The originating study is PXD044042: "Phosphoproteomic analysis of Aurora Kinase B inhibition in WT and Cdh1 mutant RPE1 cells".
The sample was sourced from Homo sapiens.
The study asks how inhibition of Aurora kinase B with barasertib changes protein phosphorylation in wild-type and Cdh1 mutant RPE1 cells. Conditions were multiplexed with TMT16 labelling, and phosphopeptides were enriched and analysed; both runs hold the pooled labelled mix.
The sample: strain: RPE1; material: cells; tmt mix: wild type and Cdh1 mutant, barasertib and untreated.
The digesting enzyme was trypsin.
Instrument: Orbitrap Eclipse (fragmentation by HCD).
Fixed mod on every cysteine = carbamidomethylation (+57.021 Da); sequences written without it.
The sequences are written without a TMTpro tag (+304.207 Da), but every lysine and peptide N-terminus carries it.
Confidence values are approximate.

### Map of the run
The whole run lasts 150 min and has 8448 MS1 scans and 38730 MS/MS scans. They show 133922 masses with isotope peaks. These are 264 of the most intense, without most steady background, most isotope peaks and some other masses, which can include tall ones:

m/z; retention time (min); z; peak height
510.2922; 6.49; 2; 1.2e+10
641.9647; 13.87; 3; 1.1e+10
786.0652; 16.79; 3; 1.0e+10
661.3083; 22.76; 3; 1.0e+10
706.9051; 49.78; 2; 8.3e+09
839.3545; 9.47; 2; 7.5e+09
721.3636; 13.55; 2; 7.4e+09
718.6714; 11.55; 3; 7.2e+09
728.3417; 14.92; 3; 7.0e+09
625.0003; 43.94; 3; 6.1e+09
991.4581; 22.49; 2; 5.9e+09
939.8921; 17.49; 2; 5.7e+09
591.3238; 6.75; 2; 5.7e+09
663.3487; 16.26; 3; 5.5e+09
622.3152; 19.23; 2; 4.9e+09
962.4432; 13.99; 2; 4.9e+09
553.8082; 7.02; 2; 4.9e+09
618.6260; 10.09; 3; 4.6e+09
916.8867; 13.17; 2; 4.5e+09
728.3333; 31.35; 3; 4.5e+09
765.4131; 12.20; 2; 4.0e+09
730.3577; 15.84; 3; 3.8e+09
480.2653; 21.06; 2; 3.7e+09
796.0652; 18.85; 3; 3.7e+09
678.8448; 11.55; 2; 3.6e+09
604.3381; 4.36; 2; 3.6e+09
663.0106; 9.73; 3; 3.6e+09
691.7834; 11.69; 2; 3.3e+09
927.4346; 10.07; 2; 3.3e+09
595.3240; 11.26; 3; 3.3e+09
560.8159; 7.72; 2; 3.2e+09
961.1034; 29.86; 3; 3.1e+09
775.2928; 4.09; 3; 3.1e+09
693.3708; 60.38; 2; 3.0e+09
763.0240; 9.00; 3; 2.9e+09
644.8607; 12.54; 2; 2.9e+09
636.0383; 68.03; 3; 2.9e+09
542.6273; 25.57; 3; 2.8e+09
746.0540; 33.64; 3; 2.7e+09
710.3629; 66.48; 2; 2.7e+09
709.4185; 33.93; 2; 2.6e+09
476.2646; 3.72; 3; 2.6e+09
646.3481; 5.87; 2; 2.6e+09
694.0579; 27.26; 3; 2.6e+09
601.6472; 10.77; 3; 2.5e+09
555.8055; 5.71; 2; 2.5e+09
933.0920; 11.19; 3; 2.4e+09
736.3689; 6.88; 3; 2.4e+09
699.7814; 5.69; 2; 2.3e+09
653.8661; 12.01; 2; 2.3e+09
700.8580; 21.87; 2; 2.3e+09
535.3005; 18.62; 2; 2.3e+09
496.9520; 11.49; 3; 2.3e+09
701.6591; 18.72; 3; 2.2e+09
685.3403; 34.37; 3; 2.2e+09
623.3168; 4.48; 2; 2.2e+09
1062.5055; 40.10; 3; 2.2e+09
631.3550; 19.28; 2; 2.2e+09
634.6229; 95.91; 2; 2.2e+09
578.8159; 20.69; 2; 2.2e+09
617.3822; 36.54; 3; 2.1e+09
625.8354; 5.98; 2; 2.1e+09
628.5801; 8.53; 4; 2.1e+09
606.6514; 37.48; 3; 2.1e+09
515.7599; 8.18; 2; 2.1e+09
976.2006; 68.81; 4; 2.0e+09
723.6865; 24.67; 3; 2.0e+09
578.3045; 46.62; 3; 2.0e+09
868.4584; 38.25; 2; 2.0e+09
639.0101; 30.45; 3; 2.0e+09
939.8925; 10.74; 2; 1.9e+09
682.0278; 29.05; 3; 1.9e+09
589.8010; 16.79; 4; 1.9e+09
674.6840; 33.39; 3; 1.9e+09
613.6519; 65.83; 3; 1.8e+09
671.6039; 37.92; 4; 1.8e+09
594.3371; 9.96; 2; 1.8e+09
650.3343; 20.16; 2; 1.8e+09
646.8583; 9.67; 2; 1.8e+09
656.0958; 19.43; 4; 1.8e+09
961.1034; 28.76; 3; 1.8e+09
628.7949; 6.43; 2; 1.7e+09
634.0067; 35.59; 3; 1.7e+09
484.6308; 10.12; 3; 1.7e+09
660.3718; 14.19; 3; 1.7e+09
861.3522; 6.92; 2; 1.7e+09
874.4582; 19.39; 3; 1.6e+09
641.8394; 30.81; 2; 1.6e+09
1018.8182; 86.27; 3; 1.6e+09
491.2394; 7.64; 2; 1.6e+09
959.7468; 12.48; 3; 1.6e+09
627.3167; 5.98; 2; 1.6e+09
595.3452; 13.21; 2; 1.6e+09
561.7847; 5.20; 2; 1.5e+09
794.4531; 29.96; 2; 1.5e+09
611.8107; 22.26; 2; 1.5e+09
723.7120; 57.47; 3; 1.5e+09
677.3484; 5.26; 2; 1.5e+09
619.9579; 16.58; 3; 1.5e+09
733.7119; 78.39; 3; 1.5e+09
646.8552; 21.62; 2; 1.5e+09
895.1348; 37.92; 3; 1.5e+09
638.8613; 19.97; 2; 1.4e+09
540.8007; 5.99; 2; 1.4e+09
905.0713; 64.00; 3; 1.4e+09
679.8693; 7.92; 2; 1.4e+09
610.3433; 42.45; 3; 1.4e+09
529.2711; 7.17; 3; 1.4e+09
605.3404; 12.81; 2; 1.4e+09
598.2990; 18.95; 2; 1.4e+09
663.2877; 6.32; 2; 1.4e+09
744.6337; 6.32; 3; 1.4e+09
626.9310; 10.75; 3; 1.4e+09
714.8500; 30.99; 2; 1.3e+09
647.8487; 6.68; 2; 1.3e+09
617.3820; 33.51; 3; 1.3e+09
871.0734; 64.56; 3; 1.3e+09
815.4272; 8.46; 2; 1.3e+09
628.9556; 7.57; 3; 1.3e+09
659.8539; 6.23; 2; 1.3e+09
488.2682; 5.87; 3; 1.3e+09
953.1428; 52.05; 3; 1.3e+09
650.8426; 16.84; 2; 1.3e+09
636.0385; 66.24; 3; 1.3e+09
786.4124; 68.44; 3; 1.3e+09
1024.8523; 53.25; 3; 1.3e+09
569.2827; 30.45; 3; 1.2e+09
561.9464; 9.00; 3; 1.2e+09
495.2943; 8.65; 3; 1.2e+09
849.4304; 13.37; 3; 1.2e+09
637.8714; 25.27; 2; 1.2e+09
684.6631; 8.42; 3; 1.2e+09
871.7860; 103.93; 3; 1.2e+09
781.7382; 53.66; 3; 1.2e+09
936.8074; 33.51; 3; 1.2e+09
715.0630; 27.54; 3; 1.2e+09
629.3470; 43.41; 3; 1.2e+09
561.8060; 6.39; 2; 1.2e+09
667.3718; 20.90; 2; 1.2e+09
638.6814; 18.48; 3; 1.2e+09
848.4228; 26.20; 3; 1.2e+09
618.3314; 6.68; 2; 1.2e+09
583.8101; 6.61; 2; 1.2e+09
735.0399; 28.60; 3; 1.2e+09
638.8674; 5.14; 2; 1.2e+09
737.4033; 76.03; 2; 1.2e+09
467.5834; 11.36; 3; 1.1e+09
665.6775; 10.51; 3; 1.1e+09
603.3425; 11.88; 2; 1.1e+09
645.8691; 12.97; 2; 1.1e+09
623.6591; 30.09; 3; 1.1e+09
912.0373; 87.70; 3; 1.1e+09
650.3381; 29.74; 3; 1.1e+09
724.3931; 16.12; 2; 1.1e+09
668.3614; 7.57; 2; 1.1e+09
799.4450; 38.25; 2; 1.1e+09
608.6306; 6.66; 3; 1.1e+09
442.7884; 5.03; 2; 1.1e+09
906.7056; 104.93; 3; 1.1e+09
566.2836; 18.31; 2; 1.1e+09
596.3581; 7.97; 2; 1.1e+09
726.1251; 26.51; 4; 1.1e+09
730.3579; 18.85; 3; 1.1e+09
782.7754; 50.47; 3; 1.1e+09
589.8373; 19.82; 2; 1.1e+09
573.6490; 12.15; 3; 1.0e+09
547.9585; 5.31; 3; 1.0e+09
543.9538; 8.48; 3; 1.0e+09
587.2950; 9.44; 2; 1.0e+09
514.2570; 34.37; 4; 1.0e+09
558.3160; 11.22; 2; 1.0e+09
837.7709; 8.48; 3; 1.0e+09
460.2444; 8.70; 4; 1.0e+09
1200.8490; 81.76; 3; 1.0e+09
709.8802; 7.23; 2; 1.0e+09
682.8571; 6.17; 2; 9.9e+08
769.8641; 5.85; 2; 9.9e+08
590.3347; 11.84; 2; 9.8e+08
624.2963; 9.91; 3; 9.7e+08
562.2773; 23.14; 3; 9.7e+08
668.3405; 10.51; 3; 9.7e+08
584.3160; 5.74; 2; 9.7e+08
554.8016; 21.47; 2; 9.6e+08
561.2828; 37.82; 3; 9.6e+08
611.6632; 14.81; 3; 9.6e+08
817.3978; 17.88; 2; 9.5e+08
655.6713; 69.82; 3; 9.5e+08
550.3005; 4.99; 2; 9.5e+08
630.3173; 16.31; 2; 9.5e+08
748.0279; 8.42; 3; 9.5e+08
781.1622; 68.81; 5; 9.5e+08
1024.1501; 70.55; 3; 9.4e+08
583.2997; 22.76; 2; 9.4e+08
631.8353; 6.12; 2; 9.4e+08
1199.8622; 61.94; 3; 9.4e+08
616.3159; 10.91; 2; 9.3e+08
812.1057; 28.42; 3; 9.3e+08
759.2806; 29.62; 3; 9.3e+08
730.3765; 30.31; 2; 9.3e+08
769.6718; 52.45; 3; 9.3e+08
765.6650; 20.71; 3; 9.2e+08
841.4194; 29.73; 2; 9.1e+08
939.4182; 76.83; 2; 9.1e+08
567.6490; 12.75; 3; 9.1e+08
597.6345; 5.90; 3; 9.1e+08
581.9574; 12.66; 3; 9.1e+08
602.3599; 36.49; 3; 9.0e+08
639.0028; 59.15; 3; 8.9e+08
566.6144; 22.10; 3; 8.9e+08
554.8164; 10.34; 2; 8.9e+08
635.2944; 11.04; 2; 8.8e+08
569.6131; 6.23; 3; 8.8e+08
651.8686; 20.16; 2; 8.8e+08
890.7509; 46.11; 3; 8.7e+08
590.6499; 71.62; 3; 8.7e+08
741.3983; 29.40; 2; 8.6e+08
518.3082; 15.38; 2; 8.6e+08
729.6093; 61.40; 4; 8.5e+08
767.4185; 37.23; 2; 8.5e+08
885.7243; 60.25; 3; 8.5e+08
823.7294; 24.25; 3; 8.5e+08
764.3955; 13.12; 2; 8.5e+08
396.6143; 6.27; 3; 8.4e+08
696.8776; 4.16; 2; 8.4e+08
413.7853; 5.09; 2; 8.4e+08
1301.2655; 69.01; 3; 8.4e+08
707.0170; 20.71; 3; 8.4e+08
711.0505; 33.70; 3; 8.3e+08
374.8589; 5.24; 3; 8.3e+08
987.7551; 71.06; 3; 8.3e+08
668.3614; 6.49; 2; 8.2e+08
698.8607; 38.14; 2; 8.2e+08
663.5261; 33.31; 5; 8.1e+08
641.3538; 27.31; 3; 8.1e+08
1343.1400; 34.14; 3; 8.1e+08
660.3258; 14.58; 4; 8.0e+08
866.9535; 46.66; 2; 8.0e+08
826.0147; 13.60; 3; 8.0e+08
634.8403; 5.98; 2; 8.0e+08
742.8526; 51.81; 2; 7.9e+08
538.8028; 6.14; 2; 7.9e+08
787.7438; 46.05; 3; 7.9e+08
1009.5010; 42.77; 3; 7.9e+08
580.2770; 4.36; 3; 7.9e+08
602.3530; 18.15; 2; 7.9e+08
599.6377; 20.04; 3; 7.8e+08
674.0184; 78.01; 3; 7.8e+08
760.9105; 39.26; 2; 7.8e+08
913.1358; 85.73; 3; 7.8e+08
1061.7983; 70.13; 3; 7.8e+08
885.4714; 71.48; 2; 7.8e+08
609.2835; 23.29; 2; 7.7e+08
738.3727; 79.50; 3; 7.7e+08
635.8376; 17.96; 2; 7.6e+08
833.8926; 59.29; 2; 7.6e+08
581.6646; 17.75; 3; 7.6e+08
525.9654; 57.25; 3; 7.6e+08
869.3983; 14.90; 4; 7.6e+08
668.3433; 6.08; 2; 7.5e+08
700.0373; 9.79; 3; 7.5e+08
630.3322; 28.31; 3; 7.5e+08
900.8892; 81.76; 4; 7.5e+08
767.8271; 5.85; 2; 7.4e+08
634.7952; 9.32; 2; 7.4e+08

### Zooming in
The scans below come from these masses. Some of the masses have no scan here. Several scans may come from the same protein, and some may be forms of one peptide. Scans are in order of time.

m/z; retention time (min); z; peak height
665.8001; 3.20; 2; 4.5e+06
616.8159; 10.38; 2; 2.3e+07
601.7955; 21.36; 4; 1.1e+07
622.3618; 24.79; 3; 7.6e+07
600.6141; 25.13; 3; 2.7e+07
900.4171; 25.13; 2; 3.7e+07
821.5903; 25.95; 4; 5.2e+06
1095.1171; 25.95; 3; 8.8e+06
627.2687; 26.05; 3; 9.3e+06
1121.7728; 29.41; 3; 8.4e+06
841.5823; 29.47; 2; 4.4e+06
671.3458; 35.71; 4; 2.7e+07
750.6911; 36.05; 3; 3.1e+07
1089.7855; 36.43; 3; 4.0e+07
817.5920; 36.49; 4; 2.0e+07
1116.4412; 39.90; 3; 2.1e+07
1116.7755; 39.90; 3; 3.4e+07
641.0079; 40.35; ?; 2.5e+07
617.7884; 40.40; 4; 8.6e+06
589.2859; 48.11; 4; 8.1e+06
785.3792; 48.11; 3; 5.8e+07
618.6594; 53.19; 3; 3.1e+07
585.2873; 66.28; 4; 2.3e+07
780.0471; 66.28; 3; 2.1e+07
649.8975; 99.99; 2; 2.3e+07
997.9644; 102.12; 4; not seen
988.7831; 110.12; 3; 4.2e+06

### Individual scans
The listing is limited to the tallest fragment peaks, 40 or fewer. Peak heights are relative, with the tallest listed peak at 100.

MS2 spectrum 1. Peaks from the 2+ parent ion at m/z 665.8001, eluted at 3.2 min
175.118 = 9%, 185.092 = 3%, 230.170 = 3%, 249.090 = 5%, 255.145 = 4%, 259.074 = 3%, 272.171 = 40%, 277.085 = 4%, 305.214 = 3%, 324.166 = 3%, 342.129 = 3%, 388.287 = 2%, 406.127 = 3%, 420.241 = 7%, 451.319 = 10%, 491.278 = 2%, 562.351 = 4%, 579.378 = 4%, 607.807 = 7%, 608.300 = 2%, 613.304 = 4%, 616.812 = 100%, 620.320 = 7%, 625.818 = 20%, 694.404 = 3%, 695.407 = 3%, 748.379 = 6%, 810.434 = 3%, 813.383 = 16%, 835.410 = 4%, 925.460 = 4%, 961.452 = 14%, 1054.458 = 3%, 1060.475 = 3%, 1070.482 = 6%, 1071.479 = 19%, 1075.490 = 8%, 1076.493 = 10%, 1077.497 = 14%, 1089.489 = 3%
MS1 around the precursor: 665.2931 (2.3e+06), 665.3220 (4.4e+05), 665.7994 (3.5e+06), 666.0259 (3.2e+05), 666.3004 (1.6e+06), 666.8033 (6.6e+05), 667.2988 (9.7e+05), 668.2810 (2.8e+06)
Labelled peaks:
| m/z | ion |
|---|---|
| 175.118 | y1 |
| 272.171 | y2 |
| 420.241 | b1 |
| 491.278 | b2 |
| 620.320 | b3 |
| 748.379 | b4 |
| 835.410 | b5 |
| 255.145 | y2-NH3 |
| 613.304 | y6-H3PO4 |
| 813.383 | y8-H3PO4 |
| 961.452 | b7-H3PO4 |
| 616.812 | precursor-H3PO4²⁺ |
| 305.214 | tag ion |
Proposed sequence: DAEQSGS(+79.97)PR (confidence 99%)

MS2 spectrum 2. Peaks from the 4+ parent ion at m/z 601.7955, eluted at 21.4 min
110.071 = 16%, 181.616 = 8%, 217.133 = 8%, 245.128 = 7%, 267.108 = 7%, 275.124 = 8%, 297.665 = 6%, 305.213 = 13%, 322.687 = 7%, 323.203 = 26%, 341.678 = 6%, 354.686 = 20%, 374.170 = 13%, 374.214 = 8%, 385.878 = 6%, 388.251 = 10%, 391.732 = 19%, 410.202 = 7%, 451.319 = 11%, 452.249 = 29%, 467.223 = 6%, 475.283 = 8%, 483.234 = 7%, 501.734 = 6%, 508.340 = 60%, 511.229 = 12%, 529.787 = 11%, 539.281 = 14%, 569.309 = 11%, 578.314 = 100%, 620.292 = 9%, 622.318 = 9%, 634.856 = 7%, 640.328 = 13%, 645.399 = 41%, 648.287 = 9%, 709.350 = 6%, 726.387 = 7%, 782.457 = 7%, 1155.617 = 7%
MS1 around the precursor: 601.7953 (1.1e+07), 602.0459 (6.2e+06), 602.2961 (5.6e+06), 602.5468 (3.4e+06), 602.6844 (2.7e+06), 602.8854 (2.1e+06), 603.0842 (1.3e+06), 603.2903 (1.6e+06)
Labelled peaks:
| m/z | ion |
|---|---|
| 451.319 | y1 |
| 508.340 | y2 |
| 645.399 | y3 |
| 323.203 | y3²⁺ |
| 782.457 | y4 |
| 391.732 | y4²⁺ |
| 529.787 | y6²⁺ |
| 1155.617 | y7 |
| 578.314 | y7²⁺ |
| 385.878 | y7³⁺ |
| 634.856 | y8²⁺ |
| 467.223 | y13⁴⁺ |
| 452.249 | b1 |
| 539.281 | b2 |
| 640.328 | b3 |
| 569.309 | y7-H2O²⁺ |
| 726.387 | y10-H3PO4²⁺ |
| 475.283 | b2-CH4SO |
| 622.318 | b3-H2O |
| 709.350 | b4-H2O |
| 217.133 | internal PF-CO |
| 245.128 | internal PF |
| 267.108 | internal EH |
| 275.124 | internal HH |
| 374.170 | internal PFE |
| 511.229 | internal PFEH |
| 648.287 | internal PFEHH |
| 110.071 | imm(H) |
| 305.213 | tag ion |
Proposed sequence: M(+15.99)STSQNS(+79.97)IPFEHHGK (confidence 75%) / M(+15.99)STS(+79.97)QNSIPFEHHGK (confidence 20%)

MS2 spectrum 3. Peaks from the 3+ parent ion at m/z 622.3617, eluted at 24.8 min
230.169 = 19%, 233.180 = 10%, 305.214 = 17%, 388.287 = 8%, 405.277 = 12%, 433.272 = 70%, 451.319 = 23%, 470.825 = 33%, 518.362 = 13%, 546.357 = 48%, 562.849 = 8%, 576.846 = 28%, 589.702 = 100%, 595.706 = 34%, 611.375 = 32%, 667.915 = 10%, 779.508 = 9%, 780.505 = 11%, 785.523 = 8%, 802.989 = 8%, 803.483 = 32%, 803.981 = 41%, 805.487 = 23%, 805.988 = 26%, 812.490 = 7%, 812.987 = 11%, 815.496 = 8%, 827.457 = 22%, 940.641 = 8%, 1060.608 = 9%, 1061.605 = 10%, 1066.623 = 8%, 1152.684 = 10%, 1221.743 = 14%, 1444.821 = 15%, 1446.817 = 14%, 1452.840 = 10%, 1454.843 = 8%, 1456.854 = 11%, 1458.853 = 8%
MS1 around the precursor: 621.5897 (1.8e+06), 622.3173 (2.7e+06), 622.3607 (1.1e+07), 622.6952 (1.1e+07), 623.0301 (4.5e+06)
Labelled peaks:
| m/z | ion |
|---|---|
| 451.319 | y1 |
| 940.641 | y3 |
| 470.825 | y3²⁺ |
| 433.272 | b1 |
| 546.357 | b2 |
| 562.849 | y5-H3PO4²⁺ |
| 1221.743 | y6-H3PO4 |
| 611.375 | y6-H3PO4²⁺ |
| 667.915 | y7-H3PO4²⁺ |
| 827.457 | b5-H3PO4 |
| 405.277 | a1 |
| 518.362 | a2 |
| 589.702 | precursor-H3PO4³⁺ |
| 305.214 | tag ion |
Proposed sequence: QLPS(+79.97)DGKK (confidence 99%)

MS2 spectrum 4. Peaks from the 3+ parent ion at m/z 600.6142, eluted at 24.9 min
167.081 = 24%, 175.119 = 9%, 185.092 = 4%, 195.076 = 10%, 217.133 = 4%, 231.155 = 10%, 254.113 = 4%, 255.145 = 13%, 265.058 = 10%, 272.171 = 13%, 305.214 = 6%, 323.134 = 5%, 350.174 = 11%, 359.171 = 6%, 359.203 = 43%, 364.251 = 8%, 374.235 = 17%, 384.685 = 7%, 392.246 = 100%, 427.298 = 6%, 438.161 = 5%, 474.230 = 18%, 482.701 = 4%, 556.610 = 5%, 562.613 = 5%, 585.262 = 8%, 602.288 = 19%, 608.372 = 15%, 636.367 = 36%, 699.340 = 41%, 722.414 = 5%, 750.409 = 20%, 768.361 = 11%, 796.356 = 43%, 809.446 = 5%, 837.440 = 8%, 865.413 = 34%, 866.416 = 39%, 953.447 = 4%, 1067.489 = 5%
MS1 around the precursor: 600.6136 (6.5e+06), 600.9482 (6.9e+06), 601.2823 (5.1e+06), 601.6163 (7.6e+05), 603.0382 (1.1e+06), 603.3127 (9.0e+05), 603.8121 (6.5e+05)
Labelled peaks:
| m/z | ion |
|---|---|
| 175.119 | y1 |
| 272.171 | y2 |
| 359.203 | y3 |
| 474.230 | y4 |
| 602.288 | y5 |
| 699.340 | y6 |
| 350.174 | y6²⁺ |
| 392.246 | b1 |
| 636.367 | b3 |
| 750.409 | b4 |
| 837.440 | b5 |
| 255.145 | y2-NH3 |
| 585.262 | y5-NH3 |
| 768.361 | y7-H3PO4 |
| 384.685 | y7-H3PO4²⁺ |
| 865.413 | y8-H3PO4 |
| 364.251 | a1 |
| 608.372 | a3 |
| 722.414 | a4 |
| 809.446 | a5 |
| 167.081 | internal SP-H2O |
| 185.092 | internal SP |
| 265.058 | internal PS(+79.97) |
| 359.171 | internal PFN |
| 305.214 | tag ion |
Proposed sequence: SPFNSPS(+79.97)PQDSPR (confidence 98%)

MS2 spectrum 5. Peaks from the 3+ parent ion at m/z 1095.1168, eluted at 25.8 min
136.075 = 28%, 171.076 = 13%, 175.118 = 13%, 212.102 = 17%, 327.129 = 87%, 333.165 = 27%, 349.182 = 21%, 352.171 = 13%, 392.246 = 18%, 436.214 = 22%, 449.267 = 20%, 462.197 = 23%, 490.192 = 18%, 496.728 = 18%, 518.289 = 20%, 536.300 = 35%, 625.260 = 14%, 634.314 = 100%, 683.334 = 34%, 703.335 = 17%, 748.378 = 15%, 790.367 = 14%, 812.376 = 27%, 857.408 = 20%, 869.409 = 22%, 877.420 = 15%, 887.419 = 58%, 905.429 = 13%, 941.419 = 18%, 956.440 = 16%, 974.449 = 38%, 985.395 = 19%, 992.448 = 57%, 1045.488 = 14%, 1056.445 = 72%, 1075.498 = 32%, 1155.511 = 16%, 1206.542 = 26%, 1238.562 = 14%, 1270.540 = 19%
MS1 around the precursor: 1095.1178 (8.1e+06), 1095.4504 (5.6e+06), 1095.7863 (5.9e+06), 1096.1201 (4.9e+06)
Labelled peaks:
| m/z | ion |
|---|---|
| 175.118 | y1 |
| 349.182 | y3 |
| 436.214 | y4 |
| 634.314 | y6 |
| 985.395 | y9 |
| 392.246 | b1 |
| 449.267 | b2 |
| 536.300 | b3 |
| 683.334 | b4 |
| 812.376 | b5 |
| 941.419 | b6 |
| 1056.445 | b7 |
| 1155.511 | b8 |
| 1270.540 | b9 |
| 703.335 | y7-H3PO4 |
| 352.171 | y7-H3PO4²⁺ |
| 790.367 | y8-H3PO4 |
| 887.419 | y9-H3PO4 |
| 974.449 | y10-H3PO4 |
| 1075.498 | y11-H3PO4 |
| 1238.562 | y12-H3PO4 |
| 518.289 | b3-H2O |
| 748.378 | b5-CH4SO |
| 877.420 | b6-CH4SO |
| 992.448 | b7-CH4SO |
| 1206.542 | b9-CH4SO |
| 212.102 | internal PGG |
| 327.129 | internal PGGD |
| 490.192 | internal PGGDY |
| 136.075 | imm(Y) |
Proposed sequence: SGSM(+15.99)EEDVDTSPGGDYYTSPSS(+79.97)PTSSSR (confidence 98%)

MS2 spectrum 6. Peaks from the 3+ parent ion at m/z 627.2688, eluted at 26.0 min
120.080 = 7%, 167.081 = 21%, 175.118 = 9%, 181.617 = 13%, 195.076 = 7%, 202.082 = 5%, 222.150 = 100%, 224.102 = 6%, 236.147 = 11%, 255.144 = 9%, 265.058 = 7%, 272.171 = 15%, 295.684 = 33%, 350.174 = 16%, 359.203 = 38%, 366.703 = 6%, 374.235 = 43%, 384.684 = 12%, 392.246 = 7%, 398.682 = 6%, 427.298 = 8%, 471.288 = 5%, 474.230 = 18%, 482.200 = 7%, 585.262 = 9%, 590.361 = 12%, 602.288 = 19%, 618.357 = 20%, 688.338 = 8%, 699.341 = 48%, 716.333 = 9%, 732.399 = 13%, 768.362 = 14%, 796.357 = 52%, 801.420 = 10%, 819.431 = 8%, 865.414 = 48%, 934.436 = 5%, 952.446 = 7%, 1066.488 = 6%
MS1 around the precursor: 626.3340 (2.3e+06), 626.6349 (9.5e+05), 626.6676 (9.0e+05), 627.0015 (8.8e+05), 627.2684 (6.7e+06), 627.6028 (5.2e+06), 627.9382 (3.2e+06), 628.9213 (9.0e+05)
Relative to scan 4, the neutral mass is about 79.96 Da heavier. The peaks in common include scan 4's y1, y2, y3, y4, y5, y6 and y6²⁺. Moved by the same mass: scan 4's b3 to 716.333.
Labelled peaks:
| m/z | ion |
|---|---|
| 175.118 | y1 |
| 272.171 | y2 |
| 359.203 | y3 |
| 474.230 | y4 |
| 602.288 | y5 |
| 699.341 | y6 |
| 350.174 | y6²⁺ |
| 482.200 | y8²⁺ |
| 716.333 | b3 |
| 255.144 | y2-NH3 |
| 585.262 | y5-NH3 |
| 768.362 | y7-H3PO4 |
| 384.684 | y7-H3PO4²⁺ |
| 865.414 | y8-H3PO4 |
| 952.446 | y9-H3PO4 |
| 1066.488 | y10-H3PO4 |
| 471.288 | b2-H3PO4 |
| 618.357 | b3-H3PO4 |
| 732.399 | b4-H3PO4 |
| 819.431 | b5-H3PO4 |
| 688.338 | a3 |
| 202.082 | internal NS |
| 265.058 | internal PS(+79.97) |
| 120.080 | imm(F) |
Proposed sequence: S(+79.97)PFNSPS(+79.97)PQDSPR (confidence 99%)

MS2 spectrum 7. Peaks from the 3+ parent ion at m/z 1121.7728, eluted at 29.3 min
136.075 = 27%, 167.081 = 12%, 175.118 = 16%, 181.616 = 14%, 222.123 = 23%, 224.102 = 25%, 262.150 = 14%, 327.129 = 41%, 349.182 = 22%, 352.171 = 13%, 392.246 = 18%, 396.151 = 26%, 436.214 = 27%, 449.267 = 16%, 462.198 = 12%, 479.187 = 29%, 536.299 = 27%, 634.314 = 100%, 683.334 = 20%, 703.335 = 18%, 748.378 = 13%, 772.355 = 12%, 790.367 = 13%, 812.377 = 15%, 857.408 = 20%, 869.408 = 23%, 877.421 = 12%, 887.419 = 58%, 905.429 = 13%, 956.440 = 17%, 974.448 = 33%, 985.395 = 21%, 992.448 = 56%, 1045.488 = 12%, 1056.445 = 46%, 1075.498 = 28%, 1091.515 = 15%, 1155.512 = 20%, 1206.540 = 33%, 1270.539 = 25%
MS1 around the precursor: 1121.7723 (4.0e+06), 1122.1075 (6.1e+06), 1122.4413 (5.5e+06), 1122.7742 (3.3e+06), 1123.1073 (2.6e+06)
Compared with scan 5, this peptide measures about 79.97 Da heavier. The peaks in common include that scan's b7, b8, b9, y1, y3, y4, y6 and y9.
Labelled peaks:
| m/z | ion |
|---|---|
| 175.118 | y1 |
| 262.150 | y2 |
| 349.182 | y3 |
| 436.214 | y4 |
| 634.314 | y6 |
| 985.395 | y9 |
| 392.246 | b1 |
| 449.267 | b2 |
| 536.299 | b3 |
| 683.334 | b4 |
| 812.377 | b5 |
| 1056.445 | b7 |
| 1155.512 | b8 |
| 1270.539 | b9 |
| 703.335 | y7-H3PO4 |
| 352.171 | y7-H3PO4²⁺ |
| 790.367 | y8-H3PO4 |
| 887.419 | y9-H3PO4 |
| 974.448 | y10-H3PO4 |
| 1075.498 | y11-H3PO4 |
| 748.378 | b5-CH4SO |
| 877.421 | b6-CH4SO |
| 992.448 | b7-CH4SO |
| 1091.515 | b8-CH4SO |
| 1206.540 | b9-CH4SO |
| 327.129 | internal PGGD |
| 136.075 | imm(Y) |
Proposed sequence: SGSM(+15.99)EEDVDTS(+79.97)PGGDYYTSPSS(+79.97)PTSSSR (confidence 80%) / SGSM(+15.99)EEDVDT(+79.97)SPGGDYYTSPSS(+79.97)PTSSSR (confidence 10%) / SGSM(+15.99)EEDVDTSPGGDY(+79.97)YTSPSS(+79.97)PTSSSR (confidence 5%)

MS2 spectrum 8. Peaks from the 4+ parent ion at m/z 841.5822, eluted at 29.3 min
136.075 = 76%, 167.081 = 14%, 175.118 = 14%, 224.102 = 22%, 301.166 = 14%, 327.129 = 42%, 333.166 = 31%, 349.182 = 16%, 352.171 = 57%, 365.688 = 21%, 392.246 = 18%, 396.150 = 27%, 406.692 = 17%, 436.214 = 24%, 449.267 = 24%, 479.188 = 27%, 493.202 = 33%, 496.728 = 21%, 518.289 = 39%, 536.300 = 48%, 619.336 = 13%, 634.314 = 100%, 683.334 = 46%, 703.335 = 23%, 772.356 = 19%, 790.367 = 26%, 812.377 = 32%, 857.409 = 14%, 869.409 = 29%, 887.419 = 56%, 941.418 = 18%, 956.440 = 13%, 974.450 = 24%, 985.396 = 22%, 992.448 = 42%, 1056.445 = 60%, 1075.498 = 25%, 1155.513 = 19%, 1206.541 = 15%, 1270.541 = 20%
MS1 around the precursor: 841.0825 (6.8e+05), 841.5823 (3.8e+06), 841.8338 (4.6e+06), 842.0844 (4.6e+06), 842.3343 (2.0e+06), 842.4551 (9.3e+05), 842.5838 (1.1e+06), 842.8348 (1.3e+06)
Compared with scan 5, the neutral mass is about 79.97 Da heavier. Shared peaks include that scan's b7, b8, b9, y1, y3, y4, y6 and y9.
Labelled peaks:
| m/z | ion |
|---|---|
| 175.118 | y1 |
| 349.182 | y3 |
| 436.214 | y4 |
| 634.314 | y6 |
| 985.396 | y9 |
| 493.202 | y9²⁺ |
| 392.246 | b1 |
| 449.267 | b2 |
| 536.300 | b3 |
| 683.334 | b4 |
| 812.377 | b5 |
| 941.418 | b6 |
| 1056.445 | b7 |
| 1155.513 | b8 |
| 1270.541 | b9 |
| 703.335 | y7-H3PO4 |
| 352.171 | y7-H3PO4²⁺ |
| 790.367 | y8-H3PO4 |
| 887.419 | y9-H3PO4 |
| 974.450 | y10-H3PO4 |
| 1075.498 | y11-H3PO4 |
| 518.289 | b3-H2O |
| 619.336 | b4-CH4SO |
| 992.448 | b7-CH4SO |
| 1206.541 | b9-CH4SO |
| 327.129 | internal PGGD |
| 136.075 | imm(Y) |
Proposed sequence: SGSM(+15.99)EEDVDTS(+79.97)PGGDYYTSPSS(+79.97)PTSSSR (confidence 80%) / SGSM(+15.99)EEDVDTSPGGDY(+79.97)YTSPSS(+79.97)PTSSSR (confidence 5%) / SGSM(+15.99)EEDVDT(+79.97)SPGGDYYTSPSS(+79.97)PTSSSR (confidence 5%) / SGSM(+15.99)EEDVDTSPGGDYY(+79.97)TSPSS(+79.97)PTSSSR (confidence 5%)

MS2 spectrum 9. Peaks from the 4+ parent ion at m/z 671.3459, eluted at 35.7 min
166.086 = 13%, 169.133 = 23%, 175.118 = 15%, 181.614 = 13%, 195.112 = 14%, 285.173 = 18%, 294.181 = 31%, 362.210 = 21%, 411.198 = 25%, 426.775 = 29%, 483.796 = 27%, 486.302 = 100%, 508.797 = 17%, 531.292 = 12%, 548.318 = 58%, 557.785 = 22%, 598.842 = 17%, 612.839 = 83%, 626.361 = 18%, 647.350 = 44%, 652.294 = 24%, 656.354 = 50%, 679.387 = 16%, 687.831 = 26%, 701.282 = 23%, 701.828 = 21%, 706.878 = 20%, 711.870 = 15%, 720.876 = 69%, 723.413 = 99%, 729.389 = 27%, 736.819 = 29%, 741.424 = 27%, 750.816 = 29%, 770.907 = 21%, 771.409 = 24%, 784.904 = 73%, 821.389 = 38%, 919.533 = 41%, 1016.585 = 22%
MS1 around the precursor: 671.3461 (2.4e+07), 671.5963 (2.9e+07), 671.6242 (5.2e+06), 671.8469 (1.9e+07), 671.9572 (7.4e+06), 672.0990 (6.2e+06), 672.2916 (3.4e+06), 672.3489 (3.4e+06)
Labelled peaks:
| m/z | ion |
|---|---|
| 175.118 | y1 |
| 486.302 | y4 |
| 821.389 | y7 |
| 411.198 | y7²⁺ |
| 557.785 | y10²⁺ |
| 426.775 | b2²⁺ |
| 483.796 | b3²⁺ |
| 548.318 | b4²⁺ |
| 612.839 | b5²⁺ |
| 656.354 | b6²⁺ |
| 720.876 | b7²⁺ |
| 784.904 | b8²⁺ |
| 285.173 | y5-H3PO4²⁺ |
| 626.361 | y6-H3PO4 |
| 723.413 | y7-H3PO4 |
| 362.210 | y7-H3PO4²⁺ |
| 919.533 | y9-H3PO4 |
| 1016.585 | y10-H3PO4 |
| 508.797 | y10-H3PO4²⁺ |
| 647.350 | b6-H2O²⁺ |
| 711.870 | b7-H2O²⁺ |
| 195.112 | internal PP |
| 294.181 | internal PPV |
Proposed sequence: KDNEESEQPPVPGT(+79.97)PTLR (confidence 99%)

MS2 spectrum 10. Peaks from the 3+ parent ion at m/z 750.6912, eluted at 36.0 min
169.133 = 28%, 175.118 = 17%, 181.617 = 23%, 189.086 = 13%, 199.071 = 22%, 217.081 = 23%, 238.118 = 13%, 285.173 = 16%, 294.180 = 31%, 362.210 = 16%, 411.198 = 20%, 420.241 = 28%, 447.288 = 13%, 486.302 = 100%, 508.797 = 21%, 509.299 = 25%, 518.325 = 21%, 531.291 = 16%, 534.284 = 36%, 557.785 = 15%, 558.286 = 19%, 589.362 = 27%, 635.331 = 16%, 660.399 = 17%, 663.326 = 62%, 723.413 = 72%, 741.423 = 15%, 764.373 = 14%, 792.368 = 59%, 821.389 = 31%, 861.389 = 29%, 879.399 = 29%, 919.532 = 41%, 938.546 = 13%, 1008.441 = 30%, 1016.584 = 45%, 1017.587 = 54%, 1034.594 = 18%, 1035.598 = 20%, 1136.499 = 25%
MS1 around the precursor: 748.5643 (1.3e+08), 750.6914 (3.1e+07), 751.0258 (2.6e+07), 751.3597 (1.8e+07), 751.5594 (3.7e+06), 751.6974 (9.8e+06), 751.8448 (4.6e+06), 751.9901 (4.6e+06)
Compared with scan 9, this peptide measures about 432.30 Da lighter. The peaks in common include that scan's y1, y4, y7, y7²⁺ and y10²⁺.
Labelled peaks:
| m/z | ion |
|---|---|
| 175.118 | y1 |
| 486.302 | y4 |
| 821.389 | y7 |
| 411.198 | y7²⁺ |
| 557.785 | y10²⁺ |
| 420.241 | b1 |
| 534.284 | b2 |
| 663.326 | b3 |
| 792.368 | b4 |
| 879.399 | b5 |
| 1008.441 | b6 |
| 1136.499 | b7 |
| 285.173 | y5-H3PO4²⁺ |
| 723.413 | y7-H3PO4 |
| 362.210 | y7-H3PO4²⁺ |
| 919.532 | y9-H3PO4 |
| 1016.584 | y10-H3PO4 |
| 508.797 | y10-H3PO4²⁺ |
| 861.389 | b5-H2O |
| 635.331 | a3 |
| 764.373 | a4 |
| 189.086 | internal ES-CO |
| 199.071 | internal ES-H2O |
| 217.081 | internal ES |
| 294.180 | internal PPV |
| 509.299 | y10-H3PO4²⁺ isotope |
| 558.286 | y10²⁺ isotope |
| 1017.587 | y10-H3PO4 isotope |
Proposed sequence: DNEESEQPPVPGT(+79.97)PTLR (confidence 99%)

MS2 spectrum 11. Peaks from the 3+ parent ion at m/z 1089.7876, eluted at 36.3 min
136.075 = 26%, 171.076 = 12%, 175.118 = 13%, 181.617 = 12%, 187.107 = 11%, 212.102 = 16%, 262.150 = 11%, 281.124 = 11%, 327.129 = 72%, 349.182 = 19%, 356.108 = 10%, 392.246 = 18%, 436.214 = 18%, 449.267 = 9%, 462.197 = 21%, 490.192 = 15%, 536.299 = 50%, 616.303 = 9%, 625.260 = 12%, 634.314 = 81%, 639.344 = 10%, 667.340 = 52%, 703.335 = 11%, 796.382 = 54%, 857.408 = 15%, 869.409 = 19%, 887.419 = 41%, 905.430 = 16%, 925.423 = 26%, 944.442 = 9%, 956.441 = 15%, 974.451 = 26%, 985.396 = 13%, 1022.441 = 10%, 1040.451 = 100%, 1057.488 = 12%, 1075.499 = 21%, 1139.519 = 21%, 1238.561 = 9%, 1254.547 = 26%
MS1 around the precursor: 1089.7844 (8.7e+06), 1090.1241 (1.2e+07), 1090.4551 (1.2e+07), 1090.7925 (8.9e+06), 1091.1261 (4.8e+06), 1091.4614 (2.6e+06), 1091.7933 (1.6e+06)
Relative to scan 5, the neutral mass is about 15.99 Da lighter. Recurring here: that scan's b1, b2, b3, y1, y3, y4, y6 and y9. Moved by the same mass: scan 5's b4 to 667.340, b5 to 796.382, b6 to 925.423, b7 to 1040.451, b8 to 1139.519.
Labelled peaks:
| m/z | ion |
|---|---|
| 175.118 | y1 |
| 262.150 | y2 |
| 349.182 | y3 |
| 436.214 | y4 |
| 634.314 | y6 |
| 985.396 | y9 |
| 392.246 | b1 |
| 449.267 | b2 |
| 536.299 | b3 |
| 667.340 | b4 |
| 796.382 | b5 |
| 925.423 | b6 |
| 1040.451 | b7 |
| 1139.519 | b8 |
| 1254.547 | b9 |
| 616.303 | y6-H2O |
| 703.335 | y7-H3PO4 |
| 887.419 | y9-H3PO4 |
| 974.451 | y10-H3PO4 |
| 1075.499 | y11-H3PO4 |
| 1238.561 | y12-H3PO4 |
| 1022.441 | b7-H2O |
| 639.344 | a4 |
| 212.102 | internal PGG |
| 327.129 | internal PGGD |
| 490.192 | internal PGGDY |
| 136.075 | imm(Y) |
Proposed sequence: SGSMEEDVDTSPGGDYYTSPSS(+79.97)PTSSSR (confidence 95%)

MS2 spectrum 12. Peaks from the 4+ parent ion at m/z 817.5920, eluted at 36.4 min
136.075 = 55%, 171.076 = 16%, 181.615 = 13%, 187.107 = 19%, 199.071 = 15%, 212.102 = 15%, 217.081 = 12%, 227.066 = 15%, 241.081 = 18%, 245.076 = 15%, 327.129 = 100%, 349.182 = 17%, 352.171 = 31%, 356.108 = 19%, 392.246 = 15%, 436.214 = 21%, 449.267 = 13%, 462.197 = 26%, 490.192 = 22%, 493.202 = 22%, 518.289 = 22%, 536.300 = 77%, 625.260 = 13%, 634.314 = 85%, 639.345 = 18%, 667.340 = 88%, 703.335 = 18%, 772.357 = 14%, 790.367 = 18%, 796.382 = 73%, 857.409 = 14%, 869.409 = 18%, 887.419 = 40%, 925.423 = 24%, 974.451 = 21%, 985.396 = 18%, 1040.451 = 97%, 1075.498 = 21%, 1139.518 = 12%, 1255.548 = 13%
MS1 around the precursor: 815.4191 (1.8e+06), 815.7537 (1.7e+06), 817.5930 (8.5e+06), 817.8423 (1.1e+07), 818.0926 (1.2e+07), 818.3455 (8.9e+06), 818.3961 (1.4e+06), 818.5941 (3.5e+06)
The same neutral mass as scan 11, at another charge and at about the same time. The peaks in common include scan 11's b5, b6, b7, b8, y3, y4, y6 and y9.
Labelled peaks:
| m/z | ion |
|---|---|
| 349.182 | y3 |
| 436.214 | y4 |
| 634.314 | y6 |
| 985.396 | y9 |
| 493.202 | y9²⁺ |
| 392.246 | b1 |
| 449.267 | b2 |
| 536.300 | b3 |
| 667.340 | b4 |
| 796.382 | b5 |
| 925.423 | b6 |
| 1040.451 | b7 |
| 1139.518 | b8 |
| 703.335 | y7-H3PO4 |
| 352.171 | y7-H3PO4²⁺ |
| 790.367 | y8-H3PO4 |
| 887.419 | y9-H3PO4 |
| 974.451 | y10-H3PO4 |
| 1075.498 | y11-H3PO4 |
| 518.289 | b3-H2O |
| 639.345 | a4 |
| 199.071 | internal DT-H2O |
| 212.102 | internal PGG |
| 217.081 | internal DT |
| 227.066 | internal ED-H2O |
| 245.076 | internal ED |
| 327.129 | internal PGGD |
| 490.192 | internal PGGDY |
| 136.075 | imm(Y) |
Proposed sequence: SGSMEEDVDTSPGGDYYTSPSS(+79.97)PTSSSR (confidence 99%)

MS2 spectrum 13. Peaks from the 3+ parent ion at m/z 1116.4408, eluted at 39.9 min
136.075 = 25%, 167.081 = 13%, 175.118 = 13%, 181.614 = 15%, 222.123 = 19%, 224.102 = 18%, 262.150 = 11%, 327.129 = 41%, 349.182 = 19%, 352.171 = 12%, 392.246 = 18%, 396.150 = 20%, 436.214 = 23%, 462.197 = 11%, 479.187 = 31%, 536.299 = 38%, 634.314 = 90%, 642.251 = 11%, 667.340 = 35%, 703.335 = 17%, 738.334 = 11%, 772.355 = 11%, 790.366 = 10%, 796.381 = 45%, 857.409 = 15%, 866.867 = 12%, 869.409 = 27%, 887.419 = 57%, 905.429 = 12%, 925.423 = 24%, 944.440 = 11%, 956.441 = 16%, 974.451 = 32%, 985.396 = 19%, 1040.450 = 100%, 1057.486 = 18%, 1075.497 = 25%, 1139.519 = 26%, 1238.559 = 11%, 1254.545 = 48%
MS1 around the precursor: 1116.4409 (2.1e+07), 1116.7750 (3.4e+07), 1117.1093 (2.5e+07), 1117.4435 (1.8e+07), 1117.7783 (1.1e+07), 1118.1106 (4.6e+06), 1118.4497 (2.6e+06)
Against scan 11, this peptide measures about 79.96 Da heavier. Shared peaks include that scan's b8, b9, y1, y2, y3, y4, y6 and y9.
Labelled peaks:
| m/z | ion |
|---|---|
| 175.118 | y1 |
| 262.150 | y2 |
| 349.182 | y3 |
| 436.214 | y4 |
| 634.314 | y6 |
| 985.396 | y9 |
| 392.246 | b1 |
| 536.299 | b3 |
| 667.340 | b4 |
| 796.381 | b5 |
| 925.423 | b6 |
| 1040.450 | b7 |
| 1139.519 | b8 |
| 1254.545 | b9 |
| 703.335 | y7-H3PO4 |
| 352.171 | y7-H3PO4²⁺ |
| 790.366 | y8-H3PO4 |
| 887.419 | y9-H3PO4 |
| 974.451 | y10-H3PO4 |
| 1075.497 | y11-H3PO4 |
| 1238.559 | y12-H3PO4 |
| 327.129 | internal PGGD |
| 136.075 | imm(Y) |
Proposed sequence: SGSMEEDVDTS(+79.97)PGGDYYTSPSS(+79.97)PTSSSR (confidence 90%)

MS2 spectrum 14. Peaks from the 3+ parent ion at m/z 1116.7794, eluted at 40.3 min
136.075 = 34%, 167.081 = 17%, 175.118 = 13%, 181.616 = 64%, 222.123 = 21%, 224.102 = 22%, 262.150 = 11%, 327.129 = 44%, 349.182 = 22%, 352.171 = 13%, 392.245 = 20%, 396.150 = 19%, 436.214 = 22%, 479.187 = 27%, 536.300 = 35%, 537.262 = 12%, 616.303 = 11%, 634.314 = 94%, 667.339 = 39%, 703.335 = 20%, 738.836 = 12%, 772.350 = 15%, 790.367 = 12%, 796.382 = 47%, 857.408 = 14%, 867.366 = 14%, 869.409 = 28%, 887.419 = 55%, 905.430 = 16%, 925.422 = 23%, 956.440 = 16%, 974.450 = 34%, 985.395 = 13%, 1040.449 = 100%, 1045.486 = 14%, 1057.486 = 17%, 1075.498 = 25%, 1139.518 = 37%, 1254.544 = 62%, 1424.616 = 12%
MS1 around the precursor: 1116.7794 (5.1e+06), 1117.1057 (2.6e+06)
Labelled peaks:
| m/z | ion |
|---|---|
| 175.118 | y1 |
| 262.150 | y2 |
| 349.182 | y3 |
| 436.214 | y4 |
| 537.262 | y5 |
| 634.314 | y6 |
| 985.395 | y9 |
| 392.245 | b1 |
| 536.300 | b3 |
| 667.339 | b4 |
| 796.382 | b5 |
| 925.422 | b6 |
| 1040.449 | b7 |
| 1139.518 | b8 |
| 1254.544 | b9 |
| 616.303 | y6-H2O |
| 703.335 | y7-H3PO4 |
| 352.171 | y7-H3PO4²⁺ |
| 790.367 | y8-H3PO4 |
| 887.419 | y9-H3PO4 |
| 974.450 | y10-H3PO4 |
| 1075.498 | y11-H3PO4 |
| 1424.616 | b11-H3PO4 |
| 327.129 | internal PGGD |
| 136.075 | imm(Y) |
Proposed sequence: SGSMEEDVDTS(+79.97)PGGDYYTSPSS(+79.97)PTSSSR via the M+1 peak (confidence 80%) / SGSMEEDVDTSPGGDY(+79.97)YTSPSS(+79.97)PTSSSR via the M+1 peak (confidence 5%) / SGSMEEDVDT(+79.97)SPGGDYYTSPSS(+79.97)PTSSSR via the M+1 peak (confidence 5%)

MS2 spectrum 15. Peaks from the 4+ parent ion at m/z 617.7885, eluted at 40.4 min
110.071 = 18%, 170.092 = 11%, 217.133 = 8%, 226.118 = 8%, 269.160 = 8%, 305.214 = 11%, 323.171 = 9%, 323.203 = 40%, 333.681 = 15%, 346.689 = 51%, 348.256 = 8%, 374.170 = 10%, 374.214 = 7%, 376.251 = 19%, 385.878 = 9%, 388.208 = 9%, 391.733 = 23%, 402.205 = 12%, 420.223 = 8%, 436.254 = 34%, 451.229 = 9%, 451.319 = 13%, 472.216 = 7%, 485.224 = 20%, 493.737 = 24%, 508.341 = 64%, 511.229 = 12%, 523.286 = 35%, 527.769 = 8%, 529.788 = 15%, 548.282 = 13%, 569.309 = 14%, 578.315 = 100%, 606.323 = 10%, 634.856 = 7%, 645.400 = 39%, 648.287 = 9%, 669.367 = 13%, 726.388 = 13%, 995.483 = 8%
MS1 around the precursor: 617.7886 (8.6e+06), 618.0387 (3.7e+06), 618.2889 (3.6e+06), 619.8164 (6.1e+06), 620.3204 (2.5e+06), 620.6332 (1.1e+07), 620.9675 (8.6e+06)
Labelled peaks:
| m/z | ion |
|---|---|
| 451.319 | y1 |
| 508.341 | y2 |
| 645.400 | y3 |
| 323.203 | y3²⁺ |
| 391.733 | y4²⁺ |
| 529.788 | y6²⁺ |
| 578.315 | y7²⁺ |
| 385.878 | y7³⁺ |
| 634.856 | y8²⁺ |
| 436.254 | b1 |
| 523.286 | b2 |
| 569.309 | y7-H2O²⁺ |
| 669.367 | y9-H3PO4²⁺ |
| 726.388 | y10-H3PO4²⁺ |
| 606.323 | b3-H2O |
| 374.170 | internal PFE |
| 511.229 | internal PFEH |
| 648.287 | internal PFEHH |
| 110.071 | imm(H) |
| 305.214 | tag ion |
Proposed sequence: MSTS(+79.97)QNS(+79.97)IPFEHHGK (confidence 55%) / MST(+79.97)SQNS(+79.97)IPFEHHGK (confidence 35%)

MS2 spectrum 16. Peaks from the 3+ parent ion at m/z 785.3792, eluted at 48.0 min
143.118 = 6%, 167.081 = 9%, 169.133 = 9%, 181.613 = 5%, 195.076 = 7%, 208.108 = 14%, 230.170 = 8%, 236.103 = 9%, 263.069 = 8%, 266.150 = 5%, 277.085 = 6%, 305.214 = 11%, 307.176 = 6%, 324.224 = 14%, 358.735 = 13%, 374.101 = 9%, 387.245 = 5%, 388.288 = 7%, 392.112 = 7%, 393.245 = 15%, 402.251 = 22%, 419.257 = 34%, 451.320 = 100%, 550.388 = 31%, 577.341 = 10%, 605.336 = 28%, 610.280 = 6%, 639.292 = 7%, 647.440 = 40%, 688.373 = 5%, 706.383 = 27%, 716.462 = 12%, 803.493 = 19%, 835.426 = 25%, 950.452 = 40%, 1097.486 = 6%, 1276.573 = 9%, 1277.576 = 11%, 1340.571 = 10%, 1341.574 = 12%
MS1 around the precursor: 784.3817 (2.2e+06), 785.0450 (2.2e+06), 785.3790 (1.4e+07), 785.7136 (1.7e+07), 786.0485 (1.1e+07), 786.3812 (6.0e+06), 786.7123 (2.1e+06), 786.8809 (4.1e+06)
Labelled peaks:
| m/z | ion |
|---|---|
| 451.320 | y1 |
| 550.388 | y2 |
| 647.440 | y3 |
| 324.224 | y3²⁺ |
| 419.257 | b1 |
| 605.336 | b2 |
| 706.383 | b3 |
| 835.426 | b4 |
| 950.452 | b5 |
| 1097.486 | b6 |
| 1340.571 | b9 |
| 716.462 | y4-H3PO4 |
| 358.735 | y4-H3PO4²⁺ |
| 803.493 | y5-H3PO4 |
| 402.251 | y5-H3PO4²⁺ |
| 688.373 | b3-H2O |
| 1276.573 | b9-CH4SO |
| 577.341 | a2 |
| 263.069 | internal DM(+15.99) |
| 277.085 | internal M(+15.99)E |
| 374.101 | internal EDM(+15.99)-H2O |
| 392.112 | internal EDM(+15.99) |
| 305.214 | tag ion |
| 1277.576 | b9-CH4SO isotope |
| 1341.574 | b9 isotope |
Proposed sequence: NWTEDM(+15.99)EGGISS(+79.97)PVK (confidence 98%)

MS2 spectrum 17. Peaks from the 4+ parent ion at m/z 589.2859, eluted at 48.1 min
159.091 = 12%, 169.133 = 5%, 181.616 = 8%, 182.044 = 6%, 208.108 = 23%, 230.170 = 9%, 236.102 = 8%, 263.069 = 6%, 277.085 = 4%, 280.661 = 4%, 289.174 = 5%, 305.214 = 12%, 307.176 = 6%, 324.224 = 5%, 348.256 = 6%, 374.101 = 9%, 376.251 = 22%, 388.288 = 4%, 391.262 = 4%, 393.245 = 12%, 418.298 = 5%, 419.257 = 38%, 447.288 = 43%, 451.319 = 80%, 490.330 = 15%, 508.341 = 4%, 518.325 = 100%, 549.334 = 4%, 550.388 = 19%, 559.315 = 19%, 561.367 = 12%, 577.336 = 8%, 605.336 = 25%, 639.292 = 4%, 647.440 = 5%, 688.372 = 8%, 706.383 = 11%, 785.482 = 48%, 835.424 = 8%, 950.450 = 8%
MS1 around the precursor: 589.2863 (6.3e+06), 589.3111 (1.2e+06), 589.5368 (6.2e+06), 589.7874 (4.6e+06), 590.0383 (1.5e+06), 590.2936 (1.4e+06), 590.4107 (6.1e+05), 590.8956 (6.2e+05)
Same neutral mass as scan 16, at another charge and at about the same time. The peaks in common include that scan's b2, b3, b4, b5, y1, y2, y3 and y3²⁺.
Labelled peaks:
| m/z | ion |
|---|---|
| 451.319 | y1 |
| 550.388 | y2 |
| 647.440 | y3 |
| 324.224 | y3²⁺ |
| 419.257 | b1 |
| 605.336 | b2 |
| 706.383 | b3 |
| 835.424 | b4 |
| 950.450 | b5 |
| 688.372 | b3-H2O |
| 391.262 | a1 |
| 577.336 | a2 |
| 159.091 | imm(W) |
| 305.214 | tag ion |
Proposed sequence: NWTEDM(+15.99)EGGISS(+79.97)PVK (confidence 80%) / NWTEDM(+15.99)EGGIS(+79.97)SPVK (confidence 20%)

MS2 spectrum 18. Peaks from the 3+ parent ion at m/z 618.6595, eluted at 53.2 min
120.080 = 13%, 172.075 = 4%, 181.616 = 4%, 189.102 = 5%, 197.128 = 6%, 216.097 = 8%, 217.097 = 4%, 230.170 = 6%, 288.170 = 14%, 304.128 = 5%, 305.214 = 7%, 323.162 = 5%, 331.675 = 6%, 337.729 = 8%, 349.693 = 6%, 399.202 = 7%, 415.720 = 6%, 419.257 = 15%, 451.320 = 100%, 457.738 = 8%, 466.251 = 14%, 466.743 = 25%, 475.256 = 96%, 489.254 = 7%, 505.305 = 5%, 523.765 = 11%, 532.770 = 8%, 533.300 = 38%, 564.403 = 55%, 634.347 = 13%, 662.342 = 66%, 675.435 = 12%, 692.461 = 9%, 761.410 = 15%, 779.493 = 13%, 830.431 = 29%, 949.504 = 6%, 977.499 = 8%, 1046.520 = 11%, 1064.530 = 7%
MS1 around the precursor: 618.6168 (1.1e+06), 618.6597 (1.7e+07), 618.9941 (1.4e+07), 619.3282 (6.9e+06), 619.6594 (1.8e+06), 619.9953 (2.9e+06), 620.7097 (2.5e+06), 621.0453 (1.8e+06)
Labelled peaks: none
Proposed sequence: no confident match

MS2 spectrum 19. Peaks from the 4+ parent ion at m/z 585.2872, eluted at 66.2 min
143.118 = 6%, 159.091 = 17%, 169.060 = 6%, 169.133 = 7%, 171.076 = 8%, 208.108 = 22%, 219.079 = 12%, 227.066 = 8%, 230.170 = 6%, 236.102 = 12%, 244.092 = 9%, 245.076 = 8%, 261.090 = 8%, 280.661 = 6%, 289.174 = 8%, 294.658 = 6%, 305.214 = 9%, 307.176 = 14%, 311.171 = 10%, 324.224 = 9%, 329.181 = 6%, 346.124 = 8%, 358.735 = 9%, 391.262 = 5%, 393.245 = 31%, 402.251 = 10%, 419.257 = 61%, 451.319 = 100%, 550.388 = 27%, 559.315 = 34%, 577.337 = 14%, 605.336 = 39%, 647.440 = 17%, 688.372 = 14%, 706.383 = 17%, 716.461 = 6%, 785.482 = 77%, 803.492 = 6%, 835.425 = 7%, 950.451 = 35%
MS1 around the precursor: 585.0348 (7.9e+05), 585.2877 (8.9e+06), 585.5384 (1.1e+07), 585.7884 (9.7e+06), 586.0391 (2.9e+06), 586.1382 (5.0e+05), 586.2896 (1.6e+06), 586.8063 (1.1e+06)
Relative to scan 16, this peptide measures about 16.00 Da lighter. Shared peaks include that scan's b2, b3, b4, b5, y1, y2, y3 and y3²⁺.
Labelled peaks:
| m/z | ion |
|---|---|
| 451.319 | y1 |
| 550.388 | y2 |
| 647.440 | y3 |
| 324.224 | y3²⁺ |
| 419.257 | b1 |
| 605.336 | b2 |
| 706.383 | b3 |
| 835.425 | b4 |
| 950.451 | b5 |
| 716.461 | y4-H3PO4 |
| 358.735 | y4-H3PO4²⁺ |
| 803.492 | y5-H3PO4 |
| 402.251 | y5-H3PO4²⁺ |
| 688.372 | b3-H2O |
| 391.262 | a1 |
| 577.337 | a2 |
| 227.066 | internal ED-H2O |
| 244.092 | internal EGG |
| 245.076 | internal ED |
| 261.090 | internal ME |
| 346.124 | internal TED |
| 159.091 | imm(W) |
| 305.214 | tag ion |
Proposed sequence: NWTEDMEGGISS(+79.97)PVK (confidence 98%)

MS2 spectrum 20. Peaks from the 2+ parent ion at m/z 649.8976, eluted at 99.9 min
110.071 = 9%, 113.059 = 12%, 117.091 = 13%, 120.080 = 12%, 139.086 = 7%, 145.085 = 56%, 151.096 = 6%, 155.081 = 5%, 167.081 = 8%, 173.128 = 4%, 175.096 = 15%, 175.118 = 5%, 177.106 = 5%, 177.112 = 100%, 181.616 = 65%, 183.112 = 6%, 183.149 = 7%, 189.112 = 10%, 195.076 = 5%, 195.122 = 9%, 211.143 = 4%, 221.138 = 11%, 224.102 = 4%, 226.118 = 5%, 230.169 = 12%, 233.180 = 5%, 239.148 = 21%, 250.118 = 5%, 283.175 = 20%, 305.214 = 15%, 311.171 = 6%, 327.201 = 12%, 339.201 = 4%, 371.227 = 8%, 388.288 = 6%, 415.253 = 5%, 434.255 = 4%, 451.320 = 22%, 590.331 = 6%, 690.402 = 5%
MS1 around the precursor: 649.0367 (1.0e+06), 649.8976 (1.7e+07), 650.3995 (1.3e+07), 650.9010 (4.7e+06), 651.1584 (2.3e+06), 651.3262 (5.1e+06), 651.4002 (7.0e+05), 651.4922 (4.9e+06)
Labelled peaks: none
Proposed sequence: unknown

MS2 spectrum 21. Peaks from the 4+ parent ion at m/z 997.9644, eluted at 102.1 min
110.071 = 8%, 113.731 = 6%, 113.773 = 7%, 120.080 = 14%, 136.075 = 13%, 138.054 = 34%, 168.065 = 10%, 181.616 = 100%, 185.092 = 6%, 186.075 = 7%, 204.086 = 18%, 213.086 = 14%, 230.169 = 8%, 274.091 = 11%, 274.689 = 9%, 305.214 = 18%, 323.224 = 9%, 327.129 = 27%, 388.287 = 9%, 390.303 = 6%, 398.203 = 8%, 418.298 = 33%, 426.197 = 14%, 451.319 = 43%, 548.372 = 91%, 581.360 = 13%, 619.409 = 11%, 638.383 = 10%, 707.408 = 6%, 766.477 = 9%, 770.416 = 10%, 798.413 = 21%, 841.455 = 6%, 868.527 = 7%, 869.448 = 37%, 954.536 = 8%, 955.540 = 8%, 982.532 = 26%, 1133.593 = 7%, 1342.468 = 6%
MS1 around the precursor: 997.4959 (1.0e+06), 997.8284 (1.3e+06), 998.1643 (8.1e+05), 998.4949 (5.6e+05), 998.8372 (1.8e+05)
Labelled peaks:
| m/z | ion |
|---|---|
| 451.319 | y1 |
| 548.372 | y2 |
| 274.689 | y2²⁺ |
| 619.409 | y3 |
| 766.477 | y4 |
| 418.298 | b1 |
| 581.360 | b2 |
| 638.383 | b3 |
| 798.413 | b4 |
| 869.448 | b5 |
| 982.532 | b6 |
| 390.303 | a1 |
| 770.416 | a4 |
| 841.455 | a5 |
| 954.536 | a6 |
| 185.092 | internal PD-CO |
| 213.086 | internal PD |
| 327.129 | internal PDN |
| 426.197 | internal PDNV |
| 120.080 | imm(F) |
| 136.075 | imm(Y) |
| 305.214 | tag ion |
| 955.540 | a6 isotope |
Proposed sequence: IYGCALPPGSSEGSEGEDDDYLPDNVT(+79.97)FAPK (confidence 30%) / IYGCALPPGS(+79.97)SEGSEGEDDDYLPDNVTFAPK (confidence 20%) / IYGCALPPGSS(+79.97)EGSEGEDDDYLPDNVTFAPK (confidence 15%) / IYGCALPPGSSEGS(+79.97)EGEDDDYLPDNVTFAPK (confidence 15%) / anything else (confidence 20%)

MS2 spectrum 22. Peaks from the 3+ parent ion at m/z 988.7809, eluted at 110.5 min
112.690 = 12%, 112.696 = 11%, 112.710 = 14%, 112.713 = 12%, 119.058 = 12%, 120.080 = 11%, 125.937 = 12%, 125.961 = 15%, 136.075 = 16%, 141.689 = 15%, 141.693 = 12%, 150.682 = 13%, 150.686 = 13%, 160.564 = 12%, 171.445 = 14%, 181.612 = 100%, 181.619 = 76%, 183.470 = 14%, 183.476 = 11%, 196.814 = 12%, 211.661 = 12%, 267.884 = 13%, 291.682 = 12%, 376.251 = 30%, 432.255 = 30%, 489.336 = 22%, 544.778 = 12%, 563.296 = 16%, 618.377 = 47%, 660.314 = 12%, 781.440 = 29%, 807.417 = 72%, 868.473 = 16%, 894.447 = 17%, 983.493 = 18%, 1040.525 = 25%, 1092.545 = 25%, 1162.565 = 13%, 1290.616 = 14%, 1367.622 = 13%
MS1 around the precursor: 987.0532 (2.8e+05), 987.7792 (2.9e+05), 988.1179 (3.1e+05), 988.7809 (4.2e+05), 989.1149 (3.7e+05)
Labelled peaks:
| m/z | ion |
|---|---|
| 489.336 | b2 |
| 781.440 | b4 |
| 868.473 | b5 |
| 983.493 | b6 |
| 1040.525 | b7 |
| 136.075 | imm(Y) |
Proposed sequence: LAYESDGIVVS(+79.97)NDT(+79.97)YRDLQGER (confidence 25%) / LAYESDGIVVS(+79.97)NDTY(+79.97)RDLQGER (confidence 20%) / LAYESDGIVVSNDT(+79.97)Y(+79.97)RDLQGER (confidence 10%) / anything else (confidence 45%)

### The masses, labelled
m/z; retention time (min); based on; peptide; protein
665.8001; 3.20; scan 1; DAEQSGS(+79.97)PR; NFIC
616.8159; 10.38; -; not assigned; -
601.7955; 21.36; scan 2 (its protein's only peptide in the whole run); M(+15.99)STSQNS(+79.97)IPFEHHGK (site uncertain); CSNK1D (rests on one peptide)
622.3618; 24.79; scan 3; QLPS(+79.97)DGKK; ABCC4
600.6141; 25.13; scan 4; SPFNSPS(+79.97)PQDSPR; NFIC
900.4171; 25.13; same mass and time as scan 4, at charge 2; SPFNSPS(+79.97)PQDSPR; NFIC
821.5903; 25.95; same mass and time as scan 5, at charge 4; SGSM(+15.99)EEDVDTSPGGDYYTSPSS(+79.97)PTSSSR; NFIC
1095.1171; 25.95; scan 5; SGSM(+15.99)EEDVDTSPGGDYYTSPSS(+79.97)PTSSSR; NFIC
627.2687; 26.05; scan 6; S(+79.97)PFNSPS(+79.97)PQDSPR; NFIC
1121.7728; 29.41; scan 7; SGSM(+15.99)EEDVDTS(+79.97)PGGDYYTSPSS(+79.97)PTSSSR (site uncertain); NFIC
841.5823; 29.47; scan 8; SGSM(+15.99)EEDVDTS(+79.97)PGGDYYTSPSS(+79.97)PTSSSR (site uncertain); NFIC
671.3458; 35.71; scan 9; KDNEESEQPPVPGT(+79.97)PTLR; ABCC4
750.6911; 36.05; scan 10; DNEESEQPPVPGT(+79.97)PTLR; ABCC4
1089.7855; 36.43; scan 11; SGSMEEDVDTSPGGDYYTSPSS(+79.97)PTSSSR; NFIC
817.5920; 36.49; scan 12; SGSMEEDVDTSPGGDYYTSPSS(+79.97)PTSSSR; NFIC
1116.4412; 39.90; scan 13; SGSMEEDVDTS(+79.97)PGGDYYTSPSS(+79.97)PTSSSR; NFIC
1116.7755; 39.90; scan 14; SGSMEEDVDTS(+79.97)PGGDYYTSPSS(+79.97)PTSSSR via the M+1 peak (site uncertain); NFIC
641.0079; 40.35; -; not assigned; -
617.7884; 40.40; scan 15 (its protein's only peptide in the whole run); MSTS(+79.97)QNS(+79.97)IPFEHHGK (site uncertain); CSNK1D (rests on one peptide)
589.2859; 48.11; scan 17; NWTEDM(+15.99)EGGISS(+79.97)PVK (site uncertain); NFIC
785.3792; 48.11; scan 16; NWTEDM(+15.99)EGGISS(+79.97)PVK; NFIC
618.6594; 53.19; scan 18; not assigned; -
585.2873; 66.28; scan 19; NWTEDMEGGISS(+79.97)PVK; NFIC
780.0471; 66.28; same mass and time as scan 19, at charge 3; NWTEDMEGGISS(+79.97)PVK; NFIC
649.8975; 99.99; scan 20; not assigned; -
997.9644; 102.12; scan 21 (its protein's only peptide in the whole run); IYGCALPPGSSEGSEGEDDDYLPDNVT(+79.97)FAPK (site uncertain); GPATCH1 (rests on one peptide)
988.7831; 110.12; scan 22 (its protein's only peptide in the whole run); LAYESDGIVVS(+79.97)NDT(+79.97)YRDLQGER (only a guess); ZC3H12A, if the peptide is right (rests on one peptide)

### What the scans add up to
- Scans 1, 4, 5, 6, 7, 8, 11, 12, 13, 14, 16, 17 and 19: 4 peptides of Nuclear factor 1 C-type (NFIC, P08651). These scans cover residues 188-196, 284-326 and 333-345 of its 508 residues.
- Scans 3, 9 and 10: 3 peptides of ATP-binding cassette sub-family C member 4 (ABCC4, O15439). These scans cover residues 401-408 and 633-650 of its 1325 residues.